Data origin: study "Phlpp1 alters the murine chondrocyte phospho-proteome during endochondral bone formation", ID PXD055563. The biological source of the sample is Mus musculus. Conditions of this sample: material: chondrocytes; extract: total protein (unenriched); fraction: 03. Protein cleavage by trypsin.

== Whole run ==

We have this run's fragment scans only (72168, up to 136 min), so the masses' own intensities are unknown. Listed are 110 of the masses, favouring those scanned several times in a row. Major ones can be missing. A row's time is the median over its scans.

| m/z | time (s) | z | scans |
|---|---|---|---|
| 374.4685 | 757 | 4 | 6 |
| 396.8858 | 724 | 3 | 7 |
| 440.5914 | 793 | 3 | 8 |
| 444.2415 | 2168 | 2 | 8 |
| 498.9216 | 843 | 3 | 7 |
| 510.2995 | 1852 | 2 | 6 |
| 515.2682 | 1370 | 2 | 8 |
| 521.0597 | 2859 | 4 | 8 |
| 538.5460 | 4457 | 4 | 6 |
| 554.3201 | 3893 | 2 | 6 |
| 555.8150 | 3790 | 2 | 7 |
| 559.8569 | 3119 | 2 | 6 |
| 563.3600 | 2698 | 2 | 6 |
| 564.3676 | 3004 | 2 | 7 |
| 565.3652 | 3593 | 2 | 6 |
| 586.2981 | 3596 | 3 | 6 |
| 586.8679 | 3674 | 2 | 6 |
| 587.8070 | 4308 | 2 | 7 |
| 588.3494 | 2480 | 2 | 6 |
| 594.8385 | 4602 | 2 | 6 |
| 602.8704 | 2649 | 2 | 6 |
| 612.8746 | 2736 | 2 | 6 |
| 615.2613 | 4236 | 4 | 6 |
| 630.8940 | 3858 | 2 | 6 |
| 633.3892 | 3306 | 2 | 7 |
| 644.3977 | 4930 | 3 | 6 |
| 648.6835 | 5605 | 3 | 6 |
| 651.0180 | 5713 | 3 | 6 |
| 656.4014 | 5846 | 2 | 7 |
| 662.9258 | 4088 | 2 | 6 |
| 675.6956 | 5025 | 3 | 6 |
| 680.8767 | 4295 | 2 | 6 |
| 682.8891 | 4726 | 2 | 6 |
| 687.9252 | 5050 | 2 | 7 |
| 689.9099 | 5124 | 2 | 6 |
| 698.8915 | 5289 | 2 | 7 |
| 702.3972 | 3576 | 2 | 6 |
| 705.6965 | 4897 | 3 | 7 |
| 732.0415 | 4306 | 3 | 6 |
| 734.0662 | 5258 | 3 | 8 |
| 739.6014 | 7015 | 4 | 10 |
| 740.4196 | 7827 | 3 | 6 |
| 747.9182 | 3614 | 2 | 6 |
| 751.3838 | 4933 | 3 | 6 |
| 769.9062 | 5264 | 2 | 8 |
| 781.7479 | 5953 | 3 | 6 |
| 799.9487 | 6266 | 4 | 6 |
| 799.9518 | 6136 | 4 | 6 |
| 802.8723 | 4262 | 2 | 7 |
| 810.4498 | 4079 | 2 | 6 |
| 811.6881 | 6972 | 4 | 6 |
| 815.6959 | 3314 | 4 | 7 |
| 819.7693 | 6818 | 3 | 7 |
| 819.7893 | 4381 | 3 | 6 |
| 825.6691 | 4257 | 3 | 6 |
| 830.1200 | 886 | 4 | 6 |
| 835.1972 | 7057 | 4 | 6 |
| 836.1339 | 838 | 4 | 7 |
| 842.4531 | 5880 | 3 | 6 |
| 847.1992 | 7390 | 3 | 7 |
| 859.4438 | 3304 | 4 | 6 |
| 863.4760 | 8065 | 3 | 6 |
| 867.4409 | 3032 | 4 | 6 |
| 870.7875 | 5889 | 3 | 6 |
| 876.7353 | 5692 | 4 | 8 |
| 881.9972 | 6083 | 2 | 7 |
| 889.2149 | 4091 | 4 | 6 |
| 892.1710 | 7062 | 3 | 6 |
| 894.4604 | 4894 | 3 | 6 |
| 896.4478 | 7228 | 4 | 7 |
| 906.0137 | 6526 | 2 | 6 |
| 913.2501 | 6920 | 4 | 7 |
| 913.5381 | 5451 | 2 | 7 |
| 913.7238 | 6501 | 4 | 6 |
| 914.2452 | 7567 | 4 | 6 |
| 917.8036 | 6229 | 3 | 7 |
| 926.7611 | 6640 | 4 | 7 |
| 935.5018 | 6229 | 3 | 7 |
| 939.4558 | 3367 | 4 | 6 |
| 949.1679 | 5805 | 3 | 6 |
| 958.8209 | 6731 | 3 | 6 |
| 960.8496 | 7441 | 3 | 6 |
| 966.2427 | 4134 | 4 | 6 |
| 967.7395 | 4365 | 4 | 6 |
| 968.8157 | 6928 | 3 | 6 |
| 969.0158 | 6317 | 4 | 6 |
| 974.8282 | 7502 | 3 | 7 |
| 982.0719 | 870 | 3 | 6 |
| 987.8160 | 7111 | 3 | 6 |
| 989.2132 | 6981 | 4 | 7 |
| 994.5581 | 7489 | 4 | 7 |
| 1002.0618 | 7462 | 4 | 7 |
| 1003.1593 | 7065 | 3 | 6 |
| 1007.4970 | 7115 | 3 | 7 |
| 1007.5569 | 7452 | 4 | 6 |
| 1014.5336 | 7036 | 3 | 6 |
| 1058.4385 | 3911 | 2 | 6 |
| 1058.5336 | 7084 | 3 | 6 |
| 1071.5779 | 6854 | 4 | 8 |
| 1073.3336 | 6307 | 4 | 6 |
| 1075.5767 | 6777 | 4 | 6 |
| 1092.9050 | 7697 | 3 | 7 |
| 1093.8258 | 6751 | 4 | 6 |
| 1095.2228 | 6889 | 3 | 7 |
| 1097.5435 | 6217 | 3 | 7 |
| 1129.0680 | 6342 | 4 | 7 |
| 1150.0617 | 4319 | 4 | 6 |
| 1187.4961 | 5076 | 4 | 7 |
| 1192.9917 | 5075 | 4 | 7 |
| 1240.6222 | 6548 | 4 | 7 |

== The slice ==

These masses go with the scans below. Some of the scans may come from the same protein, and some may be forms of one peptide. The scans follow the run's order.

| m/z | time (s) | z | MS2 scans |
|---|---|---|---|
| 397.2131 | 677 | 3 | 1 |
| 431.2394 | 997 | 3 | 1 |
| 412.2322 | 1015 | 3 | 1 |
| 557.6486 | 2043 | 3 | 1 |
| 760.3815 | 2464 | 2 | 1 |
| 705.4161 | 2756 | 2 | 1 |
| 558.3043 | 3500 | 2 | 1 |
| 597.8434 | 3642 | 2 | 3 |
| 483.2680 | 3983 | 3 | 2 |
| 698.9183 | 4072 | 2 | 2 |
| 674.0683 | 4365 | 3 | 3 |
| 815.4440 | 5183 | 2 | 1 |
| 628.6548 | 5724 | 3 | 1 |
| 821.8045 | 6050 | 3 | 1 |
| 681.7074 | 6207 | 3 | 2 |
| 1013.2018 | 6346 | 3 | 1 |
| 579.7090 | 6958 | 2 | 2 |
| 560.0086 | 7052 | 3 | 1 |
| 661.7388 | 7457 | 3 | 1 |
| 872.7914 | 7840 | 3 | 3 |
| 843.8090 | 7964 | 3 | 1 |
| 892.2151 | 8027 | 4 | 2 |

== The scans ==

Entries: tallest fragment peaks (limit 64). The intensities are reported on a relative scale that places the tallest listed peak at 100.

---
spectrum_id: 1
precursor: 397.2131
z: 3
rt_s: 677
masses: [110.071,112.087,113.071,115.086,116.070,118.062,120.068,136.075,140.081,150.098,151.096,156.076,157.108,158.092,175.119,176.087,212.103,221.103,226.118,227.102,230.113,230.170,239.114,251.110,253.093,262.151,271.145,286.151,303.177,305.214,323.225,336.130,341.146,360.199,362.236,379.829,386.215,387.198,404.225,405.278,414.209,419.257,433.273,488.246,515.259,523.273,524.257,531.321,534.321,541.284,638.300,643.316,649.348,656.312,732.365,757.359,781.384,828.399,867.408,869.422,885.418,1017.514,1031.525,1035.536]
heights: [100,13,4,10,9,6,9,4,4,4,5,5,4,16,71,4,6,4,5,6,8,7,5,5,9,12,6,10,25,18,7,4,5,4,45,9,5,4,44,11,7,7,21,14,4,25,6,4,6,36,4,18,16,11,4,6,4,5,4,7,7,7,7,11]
Assigned peaks: {"y1": 175.119, "y2": 303.177, "y3": 404.225, "y4": 541.284, "y4^2+": 271.145, "y5": 656.312, "y6": 757.359, "y7": 828.399, "b1": 362.236, "b2": 433.273, "b3": 534.321, "b4": 649.348, "y1-H2O": 157.108, "y1-NH3": 158.092, "y2-NH3": 286.151, "y3-H2O": 386.215, "y3-NH3": 387.198, "y4-H2O": 523.273, "y4-NH3": 524.257, "y5-H2O": 638.300, "a2": 405.278, "internal-TQ-H2O": 212.103, "internal-HT-H2O": 221.103, "internal-TQ": 230.113, "internal-HT": 239.114, "internal-DH": 253.093, "imm. H": 110.071, "imm. R-NH3": 112.087, "cleaved tag": 305.214}
Potential peptides:
1. [+304.2071]-GATDHTQR, probability 99%
Source protein: Cytoplasmic dynein 1 heavy chain 1 (Dync1h1, Q9JHU4)

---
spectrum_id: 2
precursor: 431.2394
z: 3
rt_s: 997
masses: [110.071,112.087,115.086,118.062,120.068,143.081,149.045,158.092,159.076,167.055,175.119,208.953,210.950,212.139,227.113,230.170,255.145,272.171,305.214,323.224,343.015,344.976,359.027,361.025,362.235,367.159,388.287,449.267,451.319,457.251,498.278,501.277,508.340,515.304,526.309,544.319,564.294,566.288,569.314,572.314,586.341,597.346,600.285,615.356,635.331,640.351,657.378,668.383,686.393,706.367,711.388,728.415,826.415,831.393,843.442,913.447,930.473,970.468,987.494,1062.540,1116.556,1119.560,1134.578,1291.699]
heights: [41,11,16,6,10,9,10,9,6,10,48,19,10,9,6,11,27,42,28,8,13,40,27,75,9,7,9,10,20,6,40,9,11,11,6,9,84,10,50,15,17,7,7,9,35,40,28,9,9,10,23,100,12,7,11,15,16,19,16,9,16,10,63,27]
Assigned peaks: {"y1": 175.119, "y2": 272.171, "y4": 515.304, "y5": 586.341, "y6": 657.378, "y7": 728.415, "y8": 843.442, "y9": 930.473, "b1": 362.235, "b2": 449.267, "b3": 564.294, "b4": 635.331, "b5": 706.367, "y1-NH3": 158.092, "y2-NH3": 255.145, "y4-NH3": 498.278, "y5-NH3": 569.314, "y6-NH3": 640.351, "y7-NH3": 711.388, "y8-NH3": 826.415, "y9-NH3": 913.447, "parent": 1291.699, "internal-AA-CO": 115.086, "internal-AA": 143.081, "internal-AS": 159.076, "imm. R-NH3": 112.087, "cleaved tag": 305.214}
Potential peptides:
1. [+304.2071]-GSDAAASRPR, probability 99%
Source protein: Large ribosomal subunit protein eL6 (Rpl6, P47911)

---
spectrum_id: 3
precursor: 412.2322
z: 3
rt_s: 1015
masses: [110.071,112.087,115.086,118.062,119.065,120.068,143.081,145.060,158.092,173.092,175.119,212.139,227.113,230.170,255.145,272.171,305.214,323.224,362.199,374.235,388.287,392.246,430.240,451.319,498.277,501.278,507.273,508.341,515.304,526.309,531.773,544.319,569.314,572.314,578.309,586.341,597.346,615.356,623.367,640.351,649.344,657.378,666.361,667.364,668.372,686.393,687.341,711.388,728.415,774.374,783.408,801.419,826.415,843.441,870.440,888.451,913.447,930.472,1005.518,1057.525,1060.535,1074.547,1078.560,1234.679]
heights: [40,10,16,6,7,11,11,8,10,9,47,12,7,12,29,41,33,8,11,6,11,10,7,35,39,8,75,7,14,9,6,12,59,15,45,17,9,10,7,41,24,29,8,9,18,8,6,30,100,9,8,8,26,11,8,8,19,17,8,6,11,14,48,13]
Against scan 2, this peptide measures about 57.02 Da lighter. Shared peaks include scan 2's y1, y2, y4, y5, y6, y7 and y8. Moved by the same mass: scan 2's b2 to 392.246 (b1 here), b3 to 507.273 (b2 here), b4 to 578.309 (b3 here), b5 to 649.344 (b4 here).
Assigned peaks: {"y1": 175.119, "y2": 272.171, "y4": 515.304, "y5": 586.341, "y6": 657.378, "y7": 728.415, "y8": 843.441, "b1": 392.246, "b2": 507.273, "b3": 578.309, "b4": 649.344, "y1-NH3": 158.092, "y2-NH3": 255.145, "y4-NH3": 498.277, "y5-NH3": 569.314, "y6-NH3": 640.351, "y7-NH3": 711.388, "y8-NH3": 826.415, "parent": 1234.679, "internal-AA-CO": 115.086, "internal-AA": 143.081, "imm. R-NH3": 112.087, "cleaved tag": 305.214}
Potential peptides:
1. [+304.2071]-SDAAASRPR, probability 99%
Source protein: Large ribosomal subunit protein eL6 (Rpl6, P47911)

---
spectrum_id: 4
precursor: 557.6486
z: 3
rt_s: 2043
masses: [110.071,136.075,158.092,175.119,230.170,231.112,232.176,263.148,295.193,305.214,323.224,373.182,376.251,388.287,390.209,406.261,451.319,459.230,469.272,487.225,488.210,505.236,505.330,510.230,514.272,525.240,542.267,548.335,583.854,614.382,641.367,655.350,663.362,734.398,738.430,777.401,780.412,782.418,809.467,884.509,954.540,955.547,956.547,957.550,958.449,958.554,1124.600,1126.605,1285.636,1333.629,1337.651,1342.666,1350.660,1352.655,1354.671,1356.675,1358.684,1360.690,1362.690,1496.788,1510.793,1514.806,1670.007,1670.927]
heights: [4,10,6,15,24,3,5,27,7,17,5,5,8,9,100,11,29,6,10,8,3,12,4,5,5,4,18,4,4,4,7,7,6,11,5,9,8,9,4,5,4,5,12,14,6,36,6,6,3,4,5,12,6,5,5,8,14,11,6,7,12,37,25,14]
Assigned peaks: {"y1": 175.119, "y4": 390.209, "y5": 505.236, "y6^2+": 469.272, "b1": 406.261, "b2": 505.330, "b5": 734.398, "b6^2+": 583.854, "b7^2+": 641.367, "y1-NH3": 158.092, "y4-NH3": 373.182, "y5-H2O": 487.225, "y5-NH3": 488.210, "parent": 1670.927, "internal-DK[+304.2071]N[+0.9840]": 663.362, "cleaved tag": 305.214}
Potential peptides:
1. [+304.2071]-TVGGDK[+304.2071]N[+0.9840]GGTR, probability 99%
Source protein: Large ribosomal subunit protein eL6 (Rpl6, P47911)

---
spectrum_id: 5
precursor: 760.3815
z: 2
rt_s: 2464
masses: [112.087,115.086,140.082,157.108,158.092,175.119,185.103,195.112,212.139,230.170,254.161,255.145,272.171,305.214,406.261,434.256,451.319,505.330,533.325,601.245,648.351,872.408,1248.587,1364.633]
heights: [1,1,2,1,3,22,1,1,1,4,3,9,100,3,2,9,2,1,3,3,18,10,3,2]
Assigned peaks: {"y1": 175.119, "y2": 272.171, "y8": 872.408, "b1": 434.256, "b2": 533.325, "b3": 648.351, "b9": 1248.587, "y1-H2O": 157.108, "y1-NH3": 158.092, "y2-H2O": 254.161, "y2-NH3": 255.145, "a1": 406.261, "a2": 505.330, "internal-PSTEAD": 601.245, "imm. R-NH3": 112.087, "cleaved tag": 305.214}
Potential peptides:
1. [+304.2071]-EVDPSTEADPR, probability 99%
Source protein: Isoform 2 of Sequestosome-1 (Sqstm1, Q64337-2)

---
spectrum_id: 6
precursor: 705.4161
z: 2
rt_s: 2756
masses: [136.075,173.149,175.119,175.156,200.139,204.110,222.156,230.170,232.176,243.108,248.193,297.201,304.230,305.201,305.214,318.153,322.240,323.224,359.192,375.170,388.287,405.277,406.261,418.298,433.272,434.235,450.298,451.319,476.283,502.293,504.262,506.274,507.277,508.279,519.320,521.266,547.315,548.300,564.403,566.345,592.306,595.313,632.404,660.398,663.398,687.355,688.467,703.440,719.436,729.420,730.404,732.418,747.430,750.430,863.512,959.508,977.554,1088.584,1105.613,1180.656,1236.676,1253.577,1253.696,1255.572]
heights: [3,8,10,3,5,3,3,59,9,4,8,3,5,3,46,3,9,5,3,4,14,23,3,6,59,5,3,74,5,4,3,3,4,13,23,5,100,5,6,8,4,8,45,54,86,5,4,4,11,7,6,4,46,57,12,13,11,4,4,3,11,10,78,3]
Assigned peaks: {"y1": 451.319, "y2": 566.345, "y3": 663.398, "y4": 750.430, "y5": 863.512, "y6": 977.554, "b1": 433.272, "b2": 547.315, "b3": 660.398, "b4": 747.430, "b6": 959.508, "y4-H2O": 732.418, "b4-H2O": 729.420, "b4-NH3": 730.404, "a1": 405.277, "a2": 519.320, "a3": 632.404, "a4": 719.436, "cleaved tag": 305.214}
Potential peptides:
1. [+304.2071]-QNISPDK[+304.2071], probability 99%
Source protein: Cytoplasmic dynein 1 heavy chain 1 (Dync1h1, Q9JHU4)

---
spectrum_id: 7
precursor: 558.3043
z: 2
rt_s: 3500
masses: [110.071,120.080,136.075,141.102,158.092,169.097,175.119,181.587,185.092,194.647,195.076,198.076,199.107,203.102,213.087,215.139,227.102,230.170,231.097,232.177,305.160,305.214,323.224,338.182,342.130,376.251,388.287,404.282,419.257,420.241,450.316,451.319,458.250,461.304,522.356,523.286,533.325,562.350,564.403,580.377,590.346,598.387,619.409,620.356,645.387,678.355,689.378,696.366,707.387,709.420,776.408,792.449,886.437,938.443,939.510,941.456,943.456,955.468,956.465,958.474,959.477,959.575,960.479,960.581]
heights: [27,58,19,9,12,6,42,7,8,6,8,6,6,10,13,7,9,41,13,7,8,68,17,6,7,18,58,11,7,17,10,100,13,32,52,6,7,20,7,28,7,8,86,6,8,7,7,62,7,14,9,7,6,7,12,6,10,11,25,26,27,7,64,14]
Assigned peaks: {"y1": 175.119, "y6": 696.366, "b1": 420.241, "b2": 533.325, "b3": 620.356, "b4": 707.387, "y1-NH3": 158.092, "y2-NH3": 305.160, "y6-H2O": 678.355, "b4-H2O": 689.378, "b5-H2O": 776.408, "imm. F": 120.080, "cleaved tag": 305.214}
Potential peptides:
1. [+304.2071]-DLSSSFR, probability 95%
Source protein: MICAL-like protein 1 (Micall1, Q8BGT6)

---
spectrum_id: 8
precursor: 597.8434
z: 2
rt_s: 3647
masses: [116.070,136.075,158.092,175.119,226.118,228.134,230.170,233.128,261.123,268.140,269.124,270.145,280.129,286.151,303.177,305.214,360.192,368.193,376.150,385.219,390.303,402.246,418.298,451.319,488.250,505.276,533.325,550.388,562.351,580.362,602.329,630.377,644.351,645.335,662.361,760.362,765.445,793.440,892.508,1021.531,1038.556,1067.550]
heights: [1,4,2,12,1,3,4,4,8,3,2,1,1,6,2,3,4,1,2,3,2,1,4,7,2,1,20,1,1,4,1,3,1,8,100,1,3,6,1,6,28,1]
Assigned peaks: {"y1": 175.119, "y2": 303.177, "y3": 402.246, "y5": 662.361, "b1": 418.298, "b2": 533.325, "b3": 630.377, "b4": 793.440, "b5": 892.508, "y1-NH3": 158.092, "y2-NH3": 286.151, "y3-NH3": 385.219, "y5-NH3": 645.335, "y6-NH3": 760.362, "a1": 390.303, "a4": 765.445, "internal-VQ": 228.134, "internal-PY-CO": 233.128, "internal-PY": 261.123, "internal-PYV": 360.192, "internal-DPY": 376.150, "internal-PYVQ": 488.250, "imm. Y": 136.075, "cleaved tag": 305.214}
Potential peptides:
1. [+304.2071]-LDPYVQR, probability 99%
Source protein: Cytoplasmic dynein 1 heavy chain 1 (Dync1h1, Q9JHU4)

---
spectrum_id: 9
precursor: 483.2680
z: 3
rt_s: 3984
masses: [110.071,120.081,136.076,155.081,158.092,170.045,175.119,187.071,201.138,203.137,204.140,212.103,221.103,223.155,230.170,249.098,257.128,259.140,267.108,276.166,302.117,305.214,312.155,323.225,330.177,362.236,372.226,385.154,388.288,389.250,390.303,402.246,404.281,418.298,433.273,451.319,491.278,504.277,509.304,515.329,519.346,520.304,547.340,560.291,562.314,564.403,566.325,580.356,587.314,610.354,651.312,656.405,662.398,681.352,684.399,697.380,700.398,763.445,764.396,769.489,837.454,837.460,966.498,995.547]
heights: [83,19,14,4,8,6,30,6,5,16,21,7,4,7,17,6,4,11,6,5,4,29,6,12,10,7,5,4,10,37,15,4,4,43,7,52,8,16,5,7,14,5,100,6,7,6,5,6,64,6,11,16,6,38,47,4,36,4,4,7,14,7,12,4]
Assigned peaks: {"y1": 175.119, "y2": 276.166, "y3": 389.250, "y4": 504.277, "y5": 651.312, "y6": 764.396, "b1": 418.298, "b2": 547.340, "b3": 684.399, "y1-NH3": 158.092, "y2-NH3": 259.140, "y3-NH3": 372.226, "y5-CH4SO": 587.314, "y6-CH4SO": 700.398, "y7-CH4SO": 837.454, "y8-CH4SO": 966.498, "b6-CH4SO": 995.547, "a1": 390.303, "a2": 519.346, "a3": 656.405, "internal-EH-H2O": 249.098, "internal-EH": 267.108, "imm. H": 110.071, "cleaved tag": 305.214}
Potential peptides:
1. [+304.2071]-LEHIM[+15.9949]DLTR, probability 99%
Source protein: Cytoplasmic dynein 1 heavy chain 1 (Dync1h1, Q9JHU4)

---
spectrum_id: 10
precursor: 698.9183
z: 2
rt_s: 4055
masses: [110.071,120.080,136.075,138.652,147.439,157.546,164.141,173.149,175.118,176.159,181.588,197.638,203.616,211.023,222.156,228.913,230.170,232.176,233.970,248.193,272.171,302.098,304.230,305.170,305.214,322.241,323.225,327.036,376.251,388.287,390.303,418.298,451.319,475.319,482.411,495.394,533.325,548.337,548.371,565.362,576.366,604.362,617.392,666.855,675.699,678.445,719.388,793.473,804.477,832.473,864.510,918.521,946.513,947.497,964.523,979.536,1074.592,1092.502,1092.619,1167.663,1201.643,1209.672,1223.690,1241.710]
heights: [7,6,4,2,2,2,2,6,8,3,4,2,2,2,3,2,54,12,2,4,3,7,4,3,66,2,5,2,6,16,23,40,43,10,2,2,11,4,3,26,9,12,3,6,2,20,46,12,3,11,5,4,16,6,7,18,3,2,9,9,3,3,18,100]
Assigned peaks: {"y1": 451.319, "y2": 565.362, "y3": 678.445, "y4": 793.473, "y6": 979.536, "b1": 418.298, "b2": 475.319, "b3": 604.362, "b4": 719.388, "b5": 832.473, "b6": 946.513, "y2-NH3": 548.337, "a1": 390.303, "a3": 576.366, "a5": 804.477, "a6": 918.521, "internal-GED": 302.098, "cleaved tag": 305.214}
Potential peptides:
1. [+304.2071]-LGEDLNK[+304.2071], probability 99%
Source protein: Cytoplasmic dynein 1 heavy chain 1 (Dync1h1, Q9JHU4)

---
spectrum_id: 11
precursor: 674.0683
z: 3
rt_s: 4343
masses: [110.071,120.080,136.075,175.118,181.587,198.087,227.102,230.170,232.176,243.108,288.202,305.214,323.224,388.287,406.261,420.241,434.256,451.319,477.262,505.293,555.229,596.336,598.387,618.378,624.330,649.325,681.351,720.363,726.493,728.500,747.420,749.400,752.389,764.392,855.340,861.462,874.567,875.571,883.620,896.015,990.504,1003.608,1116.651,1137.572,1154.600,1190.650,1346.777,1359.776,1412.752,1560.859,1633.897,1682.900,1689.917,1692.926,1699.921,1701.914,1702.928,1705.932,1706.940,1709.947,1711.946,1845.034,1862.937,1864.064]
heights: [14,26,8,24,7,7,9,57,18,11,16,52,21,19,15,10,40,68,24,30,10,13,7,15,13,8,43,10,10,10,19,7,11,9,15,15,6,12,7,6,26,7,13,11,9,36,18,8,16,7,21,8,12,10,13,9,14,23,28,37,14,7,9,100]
Assigned peaks: {"y1": 451.319, "y2": 883.620, "b1": 434.256, "b2": 505.293, "b3": 618.378, "b4": 747.420, "b5": 861.462, "b6": 990.504, "b7": 1137.572, "a1": 406.261, "imm. F": 120.080, "cleaved tag": 305.214}
Potential peptides:
1. [+304.2071]-EALENEFK[+304.2071]K[+304.2071], probability 99%
Source protein: Glutathione S-transferase omega-1 (Gsto1, O09131)

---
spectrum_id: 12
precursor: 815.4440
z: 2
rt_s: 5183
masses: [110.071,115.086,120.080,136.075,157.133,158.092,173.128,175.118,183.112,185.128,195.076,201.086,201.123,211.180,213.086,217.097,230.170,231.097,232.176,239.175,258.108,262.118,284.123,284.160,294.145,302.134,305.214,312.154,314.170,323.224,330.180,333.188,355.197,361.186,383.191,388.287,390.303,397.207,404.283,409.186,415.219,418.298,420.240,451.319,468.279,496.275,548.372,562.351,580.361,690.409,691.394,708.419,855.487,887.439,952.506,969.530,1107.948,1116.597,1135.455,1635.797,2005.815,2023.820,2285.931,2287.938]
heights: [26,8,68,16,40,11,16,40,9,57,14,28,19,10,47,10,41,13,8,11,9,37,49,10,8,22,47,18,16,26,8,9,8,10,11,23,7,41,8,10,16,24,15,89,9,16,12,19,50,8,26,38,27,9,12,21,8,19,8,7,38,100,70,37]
Assigned peaks: {"y1": 451.319, "y2": 580.361, "y3": 708.419, "y4": 855.487, "y5": 969.530, "y6": 1116.597, "b2": 185.128, "b3": 314.170, "b4": 415.219, "y2-H2O": 562.351, "y3-H2O": 690.409, "y3-NH3": 691.394, "y5-NH3": 952.506, "b4-H2O": 397.207, "b5-H2O": 496.275, "a2": 157.133, "internal-AET-H2O": 284.123, "internal-AET": 302.134, "internal-VFN": 361.186, "internal-FNF": 409.186, "imm. F": 120.080, "cleaved tag": 305.214}
Potential peptides:
1. LAETVFNFQEK[+304.2071], probability 99%
Source protein: Cytoplasmic dynein 1 heavy chain 1 (Dync1h1, Q9JHU4)

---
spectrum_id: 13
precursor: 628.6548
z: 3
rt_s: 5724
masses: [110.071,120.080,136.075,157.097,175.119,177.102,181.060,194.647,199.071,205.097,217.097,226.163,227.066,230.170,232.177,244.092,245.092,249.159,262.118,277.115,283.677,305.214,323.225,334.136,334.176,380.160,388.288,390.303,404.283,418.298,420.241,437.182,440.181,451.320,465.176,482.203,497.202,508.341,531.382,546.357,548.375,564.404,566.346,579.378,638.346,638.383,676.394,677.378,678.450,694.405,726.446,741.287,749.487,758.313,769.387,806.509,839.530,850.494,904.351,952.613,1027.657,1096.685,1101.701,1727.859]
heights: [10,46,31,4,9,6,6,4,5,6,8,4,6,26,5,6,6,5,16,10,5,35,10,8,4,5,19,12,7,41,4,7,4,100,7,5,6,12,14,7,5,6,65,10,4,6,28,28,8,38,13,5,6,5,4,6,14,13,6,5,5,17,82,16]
Assigned peaks: {"y1": 451.320, "y1^2+": 226.163, "y2": 566.346, "y2^2+": 283.677, "y3": 694.405, "y5": 850.494, "b2": 262.118, "b4": 482.203, "b6": 758.313, "y3-H2O": 676.394, "y3-NH3": 677.378, "b2-NH3": 245.092, "b4-NH3": 465.176, "b6-NH3": 741.287, "b7-NH3": 904.351, "internal-GV": 157.097, "internal-GF-CO": 177.102, "internal-GF": 205.097, "internal-QD": 244.092, "internal-FE": 277.115, "internal-YLG": 334.176, "internal-FEY": 440.181, "internal-YGFE": 497.202, "imm. F": 120.080, "imm. Y": 136.075, "cleaved tag": 305.214}
Potential peptides:
1. FNYGFEYLGVQDK[+304.2071], probability 99%
Source protein: Cytoplasmic dynein 1 heavy chain 1 (Dync1h1, Q9JHU4)

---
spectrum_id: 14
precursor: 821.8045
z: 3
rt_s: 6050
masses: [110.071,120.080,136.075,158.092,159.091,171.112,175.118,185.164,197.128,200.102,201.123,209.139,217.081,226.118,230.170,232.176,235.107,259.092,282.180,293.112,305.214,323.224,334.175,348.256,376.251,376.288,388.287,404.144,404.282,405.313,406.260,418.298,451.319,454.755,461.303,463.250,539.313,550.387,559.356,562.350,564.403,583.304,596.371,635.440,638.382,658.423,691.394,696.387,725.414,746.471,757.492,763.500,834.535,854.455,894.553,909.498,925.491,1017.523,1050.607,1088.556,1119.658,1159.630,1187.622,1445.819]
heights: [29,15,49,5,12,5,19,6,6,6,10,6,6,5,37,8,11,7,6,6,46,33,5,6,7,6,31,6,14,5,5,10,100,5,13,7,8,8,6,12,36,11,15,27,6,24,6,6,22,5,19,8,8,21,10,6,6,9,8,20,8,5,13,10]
Assigned peaks: {"y1": 451.319, "y2": 564.403, "y3": 635.440, "y4": 763.500, "y5": 834.535, "y7": 1050.607, "b2": 596.371, "b3": 725.414, "b4": 854.455, "b5": 1017.523, "b6": 1088.556, "b7": 1187.622, "y4-NH3": 746.471, "a7": 1159.630, "internal-YAV": 334.175, "internal-K[+304.2071]EE": 691.394, "imm. Y": 136.075, "cleaved tag": 305.214}
Potential peptides:
1. YK[+304.2071]EEYAVLISEAQAIK[+304.2071], probability 99%
Source protein: Cytoplasmic dynein 1 heavy chain 1 (Dync1h1, Q9JHU4)

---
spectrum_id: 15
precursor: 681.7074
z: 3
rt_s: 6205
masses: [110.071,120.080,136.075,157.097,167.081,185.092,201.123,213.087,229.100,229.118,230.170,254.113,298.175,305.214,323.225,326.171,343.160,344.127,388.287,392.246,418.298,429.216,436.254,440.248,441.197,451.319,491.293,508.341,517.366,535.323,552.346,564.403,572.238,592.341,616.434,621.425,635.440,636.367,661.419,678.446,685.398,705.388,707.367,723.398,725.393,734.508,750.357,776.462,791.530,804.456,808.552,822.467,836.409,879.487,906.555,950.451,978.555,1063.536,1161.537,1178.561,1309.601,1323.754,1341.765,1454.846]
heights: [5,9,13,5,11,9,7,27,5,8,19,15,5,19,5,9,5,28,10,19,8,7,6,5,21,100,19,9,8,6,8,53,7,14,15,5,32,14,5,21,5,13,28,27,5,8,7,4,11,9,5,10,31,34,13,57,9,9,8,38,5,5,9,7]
Assigned peaks: {"y1": 451.319, "y2": 564.403, "y3": 635.440, "y4": 734.508, "b1": 491.293, "b2": 592.341, "b3": 707.367, "b4": 836.409, "b5": 950.451, "b6": 1063.536, "b7": 1178.561, "b8": 1309.601, "b7-NH3": 1161.537, "internal-ID-CO": 201.123, "internal-ID": 229.118, "internal-NID": 343.160, "cleaved tag": 305.214}
Potential peptides:
1. [+304.2071]-WTDENIDMVALK[+304.2071], probability 99%
Source protein: Cytoplasmic dynein 1 heavy chain 1 (Dync1h1, Q9JHU4)

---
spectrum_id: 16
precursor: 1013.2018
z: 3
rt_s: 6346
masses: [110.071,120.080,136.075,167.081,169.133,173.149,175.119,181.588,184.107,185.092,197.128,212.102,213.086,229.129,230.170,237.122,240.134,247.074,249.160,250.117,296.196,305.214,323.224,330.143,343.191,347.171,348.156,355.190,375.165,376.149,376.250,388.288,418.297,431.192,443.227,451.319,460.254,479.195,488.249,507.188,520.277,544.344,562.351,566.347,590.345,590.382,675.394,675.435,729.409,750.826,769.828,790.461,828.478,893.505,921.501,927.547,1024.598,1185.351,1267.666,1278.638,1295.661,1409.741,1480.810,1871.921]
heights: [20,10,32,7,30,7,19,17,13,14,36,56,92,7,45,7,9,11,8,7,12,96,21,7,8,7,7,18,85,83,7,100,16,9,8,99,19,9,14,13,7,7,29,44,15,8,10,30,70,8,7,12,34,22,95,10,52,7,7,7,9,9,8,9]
Assigned peaks: {"y1": 451.319, "y2": 566.347, "y3": 729.409, "y4": 828.478, "y5": 927.547, "y6": 1024.598, "b2": 247.074, "b5": 921.501, "b8": 1295.661, "b8-NH3": 1278.638, "a5": 893.505, "a8": 1267.666, "internal-PVV": 296.196, "internal-PNY": 375.165, "internal-PDY": 376.149, "internal-PNYI": 488.249, "internal-PDYM": 507.188, "internal-LEK[+304.2071]": 675.435, "internal-DLEK[+304.2071]": 790.461, "imm. Y": 136.075, "cleaved tag": 305.214}
Potential peptides:
1. MDLEK[+304.2071]PNYIVPDYMPVVYDK[+304.2071], probability 90%
Source protein: Cytoplasmic dynein 1 heavy chain 1 (Dync1h1, Q9JHU4)

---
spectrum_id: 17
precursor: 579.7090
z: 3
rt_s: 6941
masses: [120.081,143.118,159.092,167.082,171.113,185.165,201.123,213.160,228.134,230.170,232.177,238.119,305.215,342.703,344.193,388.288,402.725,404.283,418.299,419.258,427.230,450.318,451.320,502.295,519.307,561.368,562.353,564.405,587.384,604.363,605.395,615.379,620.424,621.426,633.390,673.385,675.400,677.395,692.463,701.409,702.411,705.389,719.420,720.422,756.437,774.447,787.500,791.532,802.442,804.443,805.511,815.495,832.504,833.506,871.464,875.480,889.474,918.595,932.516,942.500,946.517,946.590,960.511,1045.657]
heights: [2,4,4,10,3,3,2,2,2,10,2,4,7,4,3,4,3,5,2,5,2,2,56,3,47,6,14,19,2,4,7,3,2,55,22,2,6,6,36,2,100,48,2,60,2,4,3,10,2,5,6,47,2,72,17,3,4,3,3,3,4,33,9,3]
Assigned peaks: {"y1": 451.320, "y2": 564.405, "y3": 621.426, "y4": 692.463, "y5": 791.532, "b1": 419.258, "b3": 633.390, "b4": 720.422, "b5": 833.506, "b6": 946.590, "b7": 1045.657, "b2-H2O": 502.295, "b3-H2O": 615.379, "b4-H2O": 702.411, "b5-H2O": 815.495, "a3": 605.395, "a5": 805.511, "a6": 918.595, "internal-VA-CO": 143.118, "internal-VA": 171.113, "internal-LV-CO": 185.165, "internal-IS": 201.123, "internal-LV": 213.160, "internal-VAG": 228.134, "cleaved tag": 305.215}
Potential peptides:
1. [+304.2071]-NTISLLVAGLK[+304.2071], probability 99%
Source protein: Cytoplasmic dynein 1 heavy chain 1 (Dync1h1, Q9JHU4)

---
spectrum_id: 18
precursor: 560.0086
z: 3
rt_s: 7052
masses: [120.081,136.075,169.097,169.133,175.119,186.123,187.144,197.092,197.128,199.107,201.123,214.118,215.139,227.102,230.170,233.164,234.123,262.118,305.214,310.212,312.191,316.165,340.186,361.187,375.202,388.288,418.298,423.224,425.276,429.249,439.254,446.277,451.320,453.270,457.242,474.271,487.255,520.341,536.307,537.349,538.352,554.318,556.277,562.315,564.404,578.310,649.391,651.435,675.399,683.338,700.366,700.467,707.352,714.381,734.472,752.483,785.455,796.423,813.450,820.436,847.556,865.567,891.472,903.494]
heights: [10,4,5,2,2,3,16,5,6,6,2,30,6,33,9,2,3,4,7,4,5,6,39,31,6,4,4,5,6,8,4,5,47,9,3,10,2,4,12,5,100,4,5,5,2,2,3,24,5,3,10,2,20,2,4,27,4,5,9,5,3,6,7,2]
Assigned peaks: {"y1": 451.320, "y2": 538.352, "y3": 651.435, "y4": 752.483, "y5": 865.567, "b2": 214.118, "b3": 361.187, "b4": 474.271, "b6": 700.366, "b7": 813.450, "y2-H2O": 520.341, "y4-H2O": 734.472, "y5-H2O": 847.556, "b2-NH3": 197.092, "b4-NH3": 457.242, "b6-NH3": 683.338, "b7-NH3": 796.423, "a2": 186.123, "a4": 446.277, "a7": 785.455, "internal-IT-CO": 187.144, "internal-IT-H2O": 197.128, "internal-PE-CO": 199.107, "internal-LS": 201.123, "internal-IT": 215.139, "internal-PE": 227.102, "internal-NF-CO": 234.123, "internal-NF": 262.118, "internal-LPE": 340.186, "internal-NFL": 375.202, "internal-LPEI": 453.270, "internal-FLPE": 487.255, "internal-PEIIT": 554.318, "imm. F": 120.081, "cleaved tag": 305.214}
Potential peptides:
1. VNFLPEIITLSK[+304.2071], probability 99%
Source protein: Cytoplasmic dynein 1 heavy chain 1 (Dync1h1, Q9JHU4)

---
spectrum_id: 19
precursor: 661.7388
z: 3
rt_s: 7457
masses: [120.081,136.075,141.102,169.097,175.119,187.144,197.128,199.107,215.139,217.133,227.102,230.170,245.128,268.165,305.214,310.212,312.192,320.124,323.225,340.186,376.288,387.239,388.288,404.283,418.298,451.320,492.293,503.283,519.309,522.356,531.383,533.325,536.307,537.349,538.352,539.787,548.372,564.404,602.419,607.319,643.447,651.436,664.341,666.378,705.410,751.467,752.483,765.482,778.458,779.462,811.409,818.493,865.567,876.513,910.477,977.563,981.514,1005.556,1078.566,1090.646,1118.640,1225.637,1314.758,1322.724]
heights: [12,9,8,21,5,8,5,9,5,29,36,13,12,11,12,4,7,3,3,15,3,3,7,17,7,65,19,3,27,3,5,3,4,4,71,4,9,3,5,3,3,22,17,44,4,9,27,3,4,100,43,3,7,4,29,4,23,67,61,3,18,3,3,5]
Compared with scan 18, the neutral mass is about 305.19 Da heavier. Recurring here: scan 18's y1, y2, y3, y4 and y5. Moved by the same mass: that scan's b2 to 519.309, b3 to 666.378, b4 to 779.462, b6 to 1005.556, b7 to 1118.640.
Assigned peaks: {"y1": 451.320, "y2": 538.352, "y3": 651.436, "y4": 752.483, "y5": 865.567, "b1": 404.283, "b2": 519.309, "b3": 666.378, "b4": 779.462, "b5": 876.513, "b6": 1005.556, "b7": 1118.640, "b9-H2O": 1314.758, "a1": 376.288, "a4": 751.467, "a6": 977.563, "a7": 1090.646, "internal-IT-CO": 187.144, "internal-IT-H2O": 197.128, "internal-PE-CO": 199.107, "internal-IT": 215.139, "internal-PE": 227.102, "internal-LPE": 340.186, "imm. F": 120.081, "cleaved tag": 305.214}
Potential peptides:
1. [+304.2071]-VN[+0.9840]FLPEIITLSK[+304.2071], probability 99%
Source protein: Cytoplasmic dynein 1 heavy chain 1 (Dync1h1, Q9JHU4)

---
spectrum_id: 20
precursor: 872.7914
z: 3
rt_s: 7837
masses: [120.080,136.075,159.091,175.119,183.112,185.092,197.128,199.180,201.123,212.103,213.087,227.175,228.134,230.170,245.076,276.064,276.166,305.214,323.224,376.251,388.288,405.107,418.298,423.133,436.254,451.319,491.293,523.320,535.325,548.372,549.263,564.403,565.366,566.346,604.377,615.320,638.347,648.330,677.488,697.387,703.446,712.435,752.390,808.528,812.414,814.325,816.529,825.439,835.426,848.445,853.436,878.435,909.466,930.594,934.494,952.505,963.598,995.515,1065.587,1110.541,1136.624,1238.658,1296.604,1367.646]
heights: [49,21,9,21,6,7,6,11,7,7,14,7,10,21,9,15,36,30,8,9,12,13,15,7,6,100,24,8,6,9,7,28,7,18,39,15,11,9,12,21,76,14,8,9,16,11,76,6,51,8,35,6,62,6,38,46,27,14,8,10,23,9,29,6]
Assigned peaks: {"y1": 451.319, "y2": 566.346, "y3": 697.387, "y4": 812.414, "y5": 909.466, "b1": 491.293, "b2": 604.377, "b3": 703.446, "b4": 816.529, "b5": 963.598, "b7": 1238.658, "internal-PD-CO": 185.092, "internal-PD": 213.087, "internal-IN": 228.134, "internal-DE": 245.076, "internal-C[+57.0215]D": 276.064, "internal-C[+57.0215]DE": 405.107, "internal-FC[+57.0215]D": 423.133, "imm. F": 120.080, "imm. W": 159.091, "cleaved tag": 305.214}
Potential peptides:
1. [+304.2071]-WLVLFC[+57.0215]DEINLPDMDK[+304.2071], probability 99%
Source protein: Cytoplasmic dynein 1 heavy chain 1 (Dync1h1, Q9JHU4)

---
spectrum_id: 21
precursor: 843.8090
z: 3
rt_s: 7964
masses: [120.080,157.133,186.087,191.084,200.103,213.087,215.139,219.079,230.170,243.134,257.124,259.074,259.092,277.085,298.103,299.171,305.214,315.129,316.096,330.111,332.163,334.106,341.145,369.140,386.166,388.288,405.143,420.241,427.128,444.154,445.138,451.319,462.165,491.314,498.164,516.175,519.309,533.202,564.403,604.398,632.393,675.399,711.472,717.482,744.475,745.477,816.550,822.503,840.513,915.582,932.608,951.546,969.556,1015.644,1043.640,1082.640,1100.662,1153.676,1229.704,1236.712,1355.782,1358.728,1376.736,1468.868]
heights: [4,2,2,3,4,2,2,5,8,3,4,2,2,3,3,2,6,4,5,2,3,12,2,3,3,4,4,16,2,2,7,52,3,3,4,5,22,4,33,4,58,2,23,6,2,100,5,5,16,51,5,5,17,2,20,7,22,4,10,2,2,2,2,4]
Assigned peaks: {"y1": 451.319, "y2": 564.403, "y3": 711.472, "y4": 840.513, "y5": 969.556, "y6": 1082.640, "y7": 1153.676, "b1": 420.241, "b2": 519.309, "b3": 632.393, "b4": 745.477, "b6": 915.582, "b7": 1043.640, "b8": 1100.662, "b9": 1229.704, "b10": 1376.736, "y4-H2O": 822.503, "y5-H2O": 951.546, "y8-CH4SO": 1236.712, "b10-H2O": 1358.728, "a2": 491.314, "a3": 604.398, "a4": 717.482, "a7": 1015.644, "internal-QG": 186.087, "internal-M[+15.9949]A-CO": 191.084, "internal-AQ": 200.103, "internal-LE-CO": 215.139, "internal-M[+15.9949]A": 219.079, "internal-LE": 243.134, "internal-AQG": 257.124, "internal-EM[+15.9949]-H2O": 259.074, "internal-EE": 259.092, "internal-EM[+15.9949]": 277.085, "internal-VAQ": 299.171, "internal-QGE": 315.129, "internal-GEM[+15.9949]-H2O": 316.096, "internal-M[+15.9949]AL": 332.163, "internal-GEM[+15.9949]": 334.106, "internal-AQGE": 386.166, "internal-GEM[+15.9949]A": 405.143, "internal-QGEM[+15.9949]": 462.165, "imm. F": 120.080, "cleaved tag": 305.214}
Potential peptides:
1. [+304.2071]-DVLLVAQGEM[+15.9949]ALEEFLK[+304.2071], probability 99%
Source protein: Cytoplasmic dynein 1 heavy chain 1 (Dync1h1, Q9JHU4)

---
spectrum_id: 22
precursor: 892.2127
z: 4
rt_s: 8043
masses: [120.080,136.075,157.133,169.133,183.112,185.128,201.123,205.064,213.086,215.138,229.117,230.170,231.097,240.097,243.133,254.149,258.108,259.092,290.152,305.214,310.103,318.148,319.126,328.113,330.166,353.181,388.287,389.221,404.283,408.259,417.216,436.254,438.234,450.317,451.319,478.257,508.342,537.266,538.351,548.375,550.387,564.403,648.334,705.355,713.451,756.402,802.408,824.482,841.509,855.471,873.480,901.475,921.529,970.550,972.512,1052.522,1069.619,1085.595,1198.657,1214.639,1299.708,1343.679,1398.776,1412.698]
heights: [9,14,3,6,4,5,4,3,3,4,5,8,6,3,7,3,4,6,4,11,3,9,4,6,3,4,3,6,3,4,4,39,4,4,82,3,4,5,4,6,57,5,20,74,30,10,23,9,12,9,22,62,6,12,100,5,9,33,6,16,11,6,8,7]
Assigned peaks: {"y1": 451.319, "y2": 550.387, "y3": 713.451, "y4": 841.509, "y5": 970.550, "y6": 1069.619, "y7": 1198.657, "y8": 1299.708, "y9": 1398.776, "b1": 436.254, "b3": 648.334, "b4": 705.355, "b5": 802.408, "b6": 901.475, "b7": 972.512, "b8": 1085.595, "b9": 1214.639, "b10": 1343.679, "y4-NH3": 824.482, "b11-H2O": 1412.698, "a1": 408.259, "a6": 873.480, "internal-AL-CO": 157.133, "internal-VT-H2O": 183.112, "internal-AL": 185.128, "internal-VT": 201.123, "internal-M[+15.9949]G": 205.064, "internal-PD": 213.086, "internal-LE-CO": 215.138, "internal-EV": 229.117, "internal-TE": 231.097, "internal-EQ-H2O": 240.097, "internal-LE": 243.133, "internal-GPV": 254.149, "internal-EQ": 258.108, "internal-EE": 259.092, "internal-AVM[+15.9949]": 318.148, "internal-VTE": 330.166, "internal-VM[+15.9949]GI": 417.216, "internal-PDGPVA": 537.266, "imm. Y": 136.075, "cleaved tag": 305.214}
Potential peptides:
1. [+304.2071]-MPDGPVALEESYSAVM[+15.9949]GIVTEVEQYVK[+304.2071], probability 99%
Source protein: Cytoplasmic dynein 1 heavy chain 1 (Dync1h1, Q9JHU4)

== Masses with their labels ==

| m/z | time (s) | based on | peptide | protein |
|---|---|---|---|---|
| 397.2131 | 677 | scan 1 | [+304.2071]-GATDHTQR | Dync1h1 |
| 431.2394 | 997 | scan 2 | [+304.2071]-GSDAAASRPR | Rpl6 |
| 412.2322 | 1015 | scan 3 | [+304.2071]-SDAAASRPR | Rpl6 |
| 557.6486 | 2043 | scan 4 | [+304.2071]-TVGGDK[+304.2071]N[+0.9840]GGTR | Rpl6 |
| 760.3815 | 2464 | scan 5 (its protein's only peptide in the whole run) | [+304.2071]-EVDPSTEADPR | Sqstm1 (rests on one peptide) |
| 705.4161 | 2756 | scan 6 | [+304.2071]-QNISPDK[+304.2071] | Dync1h1 |
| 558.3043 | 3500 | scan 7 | [+304.2071]-DLSSSFR | Micall1 |
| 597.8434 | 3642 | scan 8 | [+304.2071]-LDPYVQR | Dync1h1 |
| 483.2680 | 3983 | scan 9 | [+304.2071]-LEHIM[+15.9949]DLTR | Dync1h1 |
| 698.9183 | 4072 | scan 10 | [+304.2071]-LGEDLNK[+304.2071] | Dync1h1 |
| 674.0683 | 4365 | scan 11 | [+304.2071]-EALENEFK[+304.2071]K[+304.2071] | Gsto1 |
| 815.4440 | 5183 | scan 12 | LAETVFNFQEK[+304.2071] | Dync1h1 |
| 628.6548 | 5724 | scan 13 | FNYGFEYLGVQDK[+304.2071] | Dync1h1 |
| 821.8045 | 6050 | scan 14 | YK[+304.2071]EEYAVLISEAQAIK[+304.2071] | Dync1h1 |
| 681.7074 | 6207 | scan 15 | [+304.2071]-WTDENIDMVALK[+304.2071] | Dync1h1 |
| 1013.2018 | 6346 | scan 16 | MDLEK[+304.2071]PNYIVPDYMPVVYDK[+304.2071] | Dync1h1 |
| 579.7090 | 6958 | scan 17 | [+304.2071]-NTISLLVAGLK[+304.2071] | Dync1h1 |
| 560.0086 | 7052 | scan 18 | VNFLPEIITLSK[+304.2071] | Dync1h1 |
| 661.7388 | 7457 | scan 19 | [+304.2071]-VN[+0.9840]FLPEIITLSK[+304.2071] | Dync1h1 |
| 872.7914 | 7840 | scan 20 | [+304.2071]-WLVLFC[+57.0215]DEINLPDMDK[+304.2071] | Dync1h1 |
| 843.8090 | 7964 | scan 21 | [+304.2071]-DVLLVAQGEM[+15.9949]ALEEFLK[+304.2071] | Dync1h1 |
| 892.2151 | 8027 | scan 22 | [+304.2071]-MPDGPVALEESYSAVM[+15.9949]GIVTEVEQYVK[+304.2071] | Dync1h1 |

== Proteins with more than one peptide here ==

- Scans 1, 6, 8, 9, 10, 12, 13, 14, 15, 16, 17, 18, 19, 20, 21 and 22: 15 peptides of Cytoplasmic dynein 1 heavy chain 1 (Dync1h1, Q9JHU4). These scans cover residues 735-746, 797-807, 827-844, 1024-1050, 1070-1076, 1446-1462, 1864-1876, 2441-2449, 2656-2671, 2843-2854, 3111-3130, 3445-3460, 3846-3853 and 4229-4235 of its 4644 residues.
- Scans 2, 3 and 4: 3 peptides of Large ribosomal subunit protein eL6 (Rpl6, P47911). These scans cover residues 20-29 and 103-113 of its 296 residues.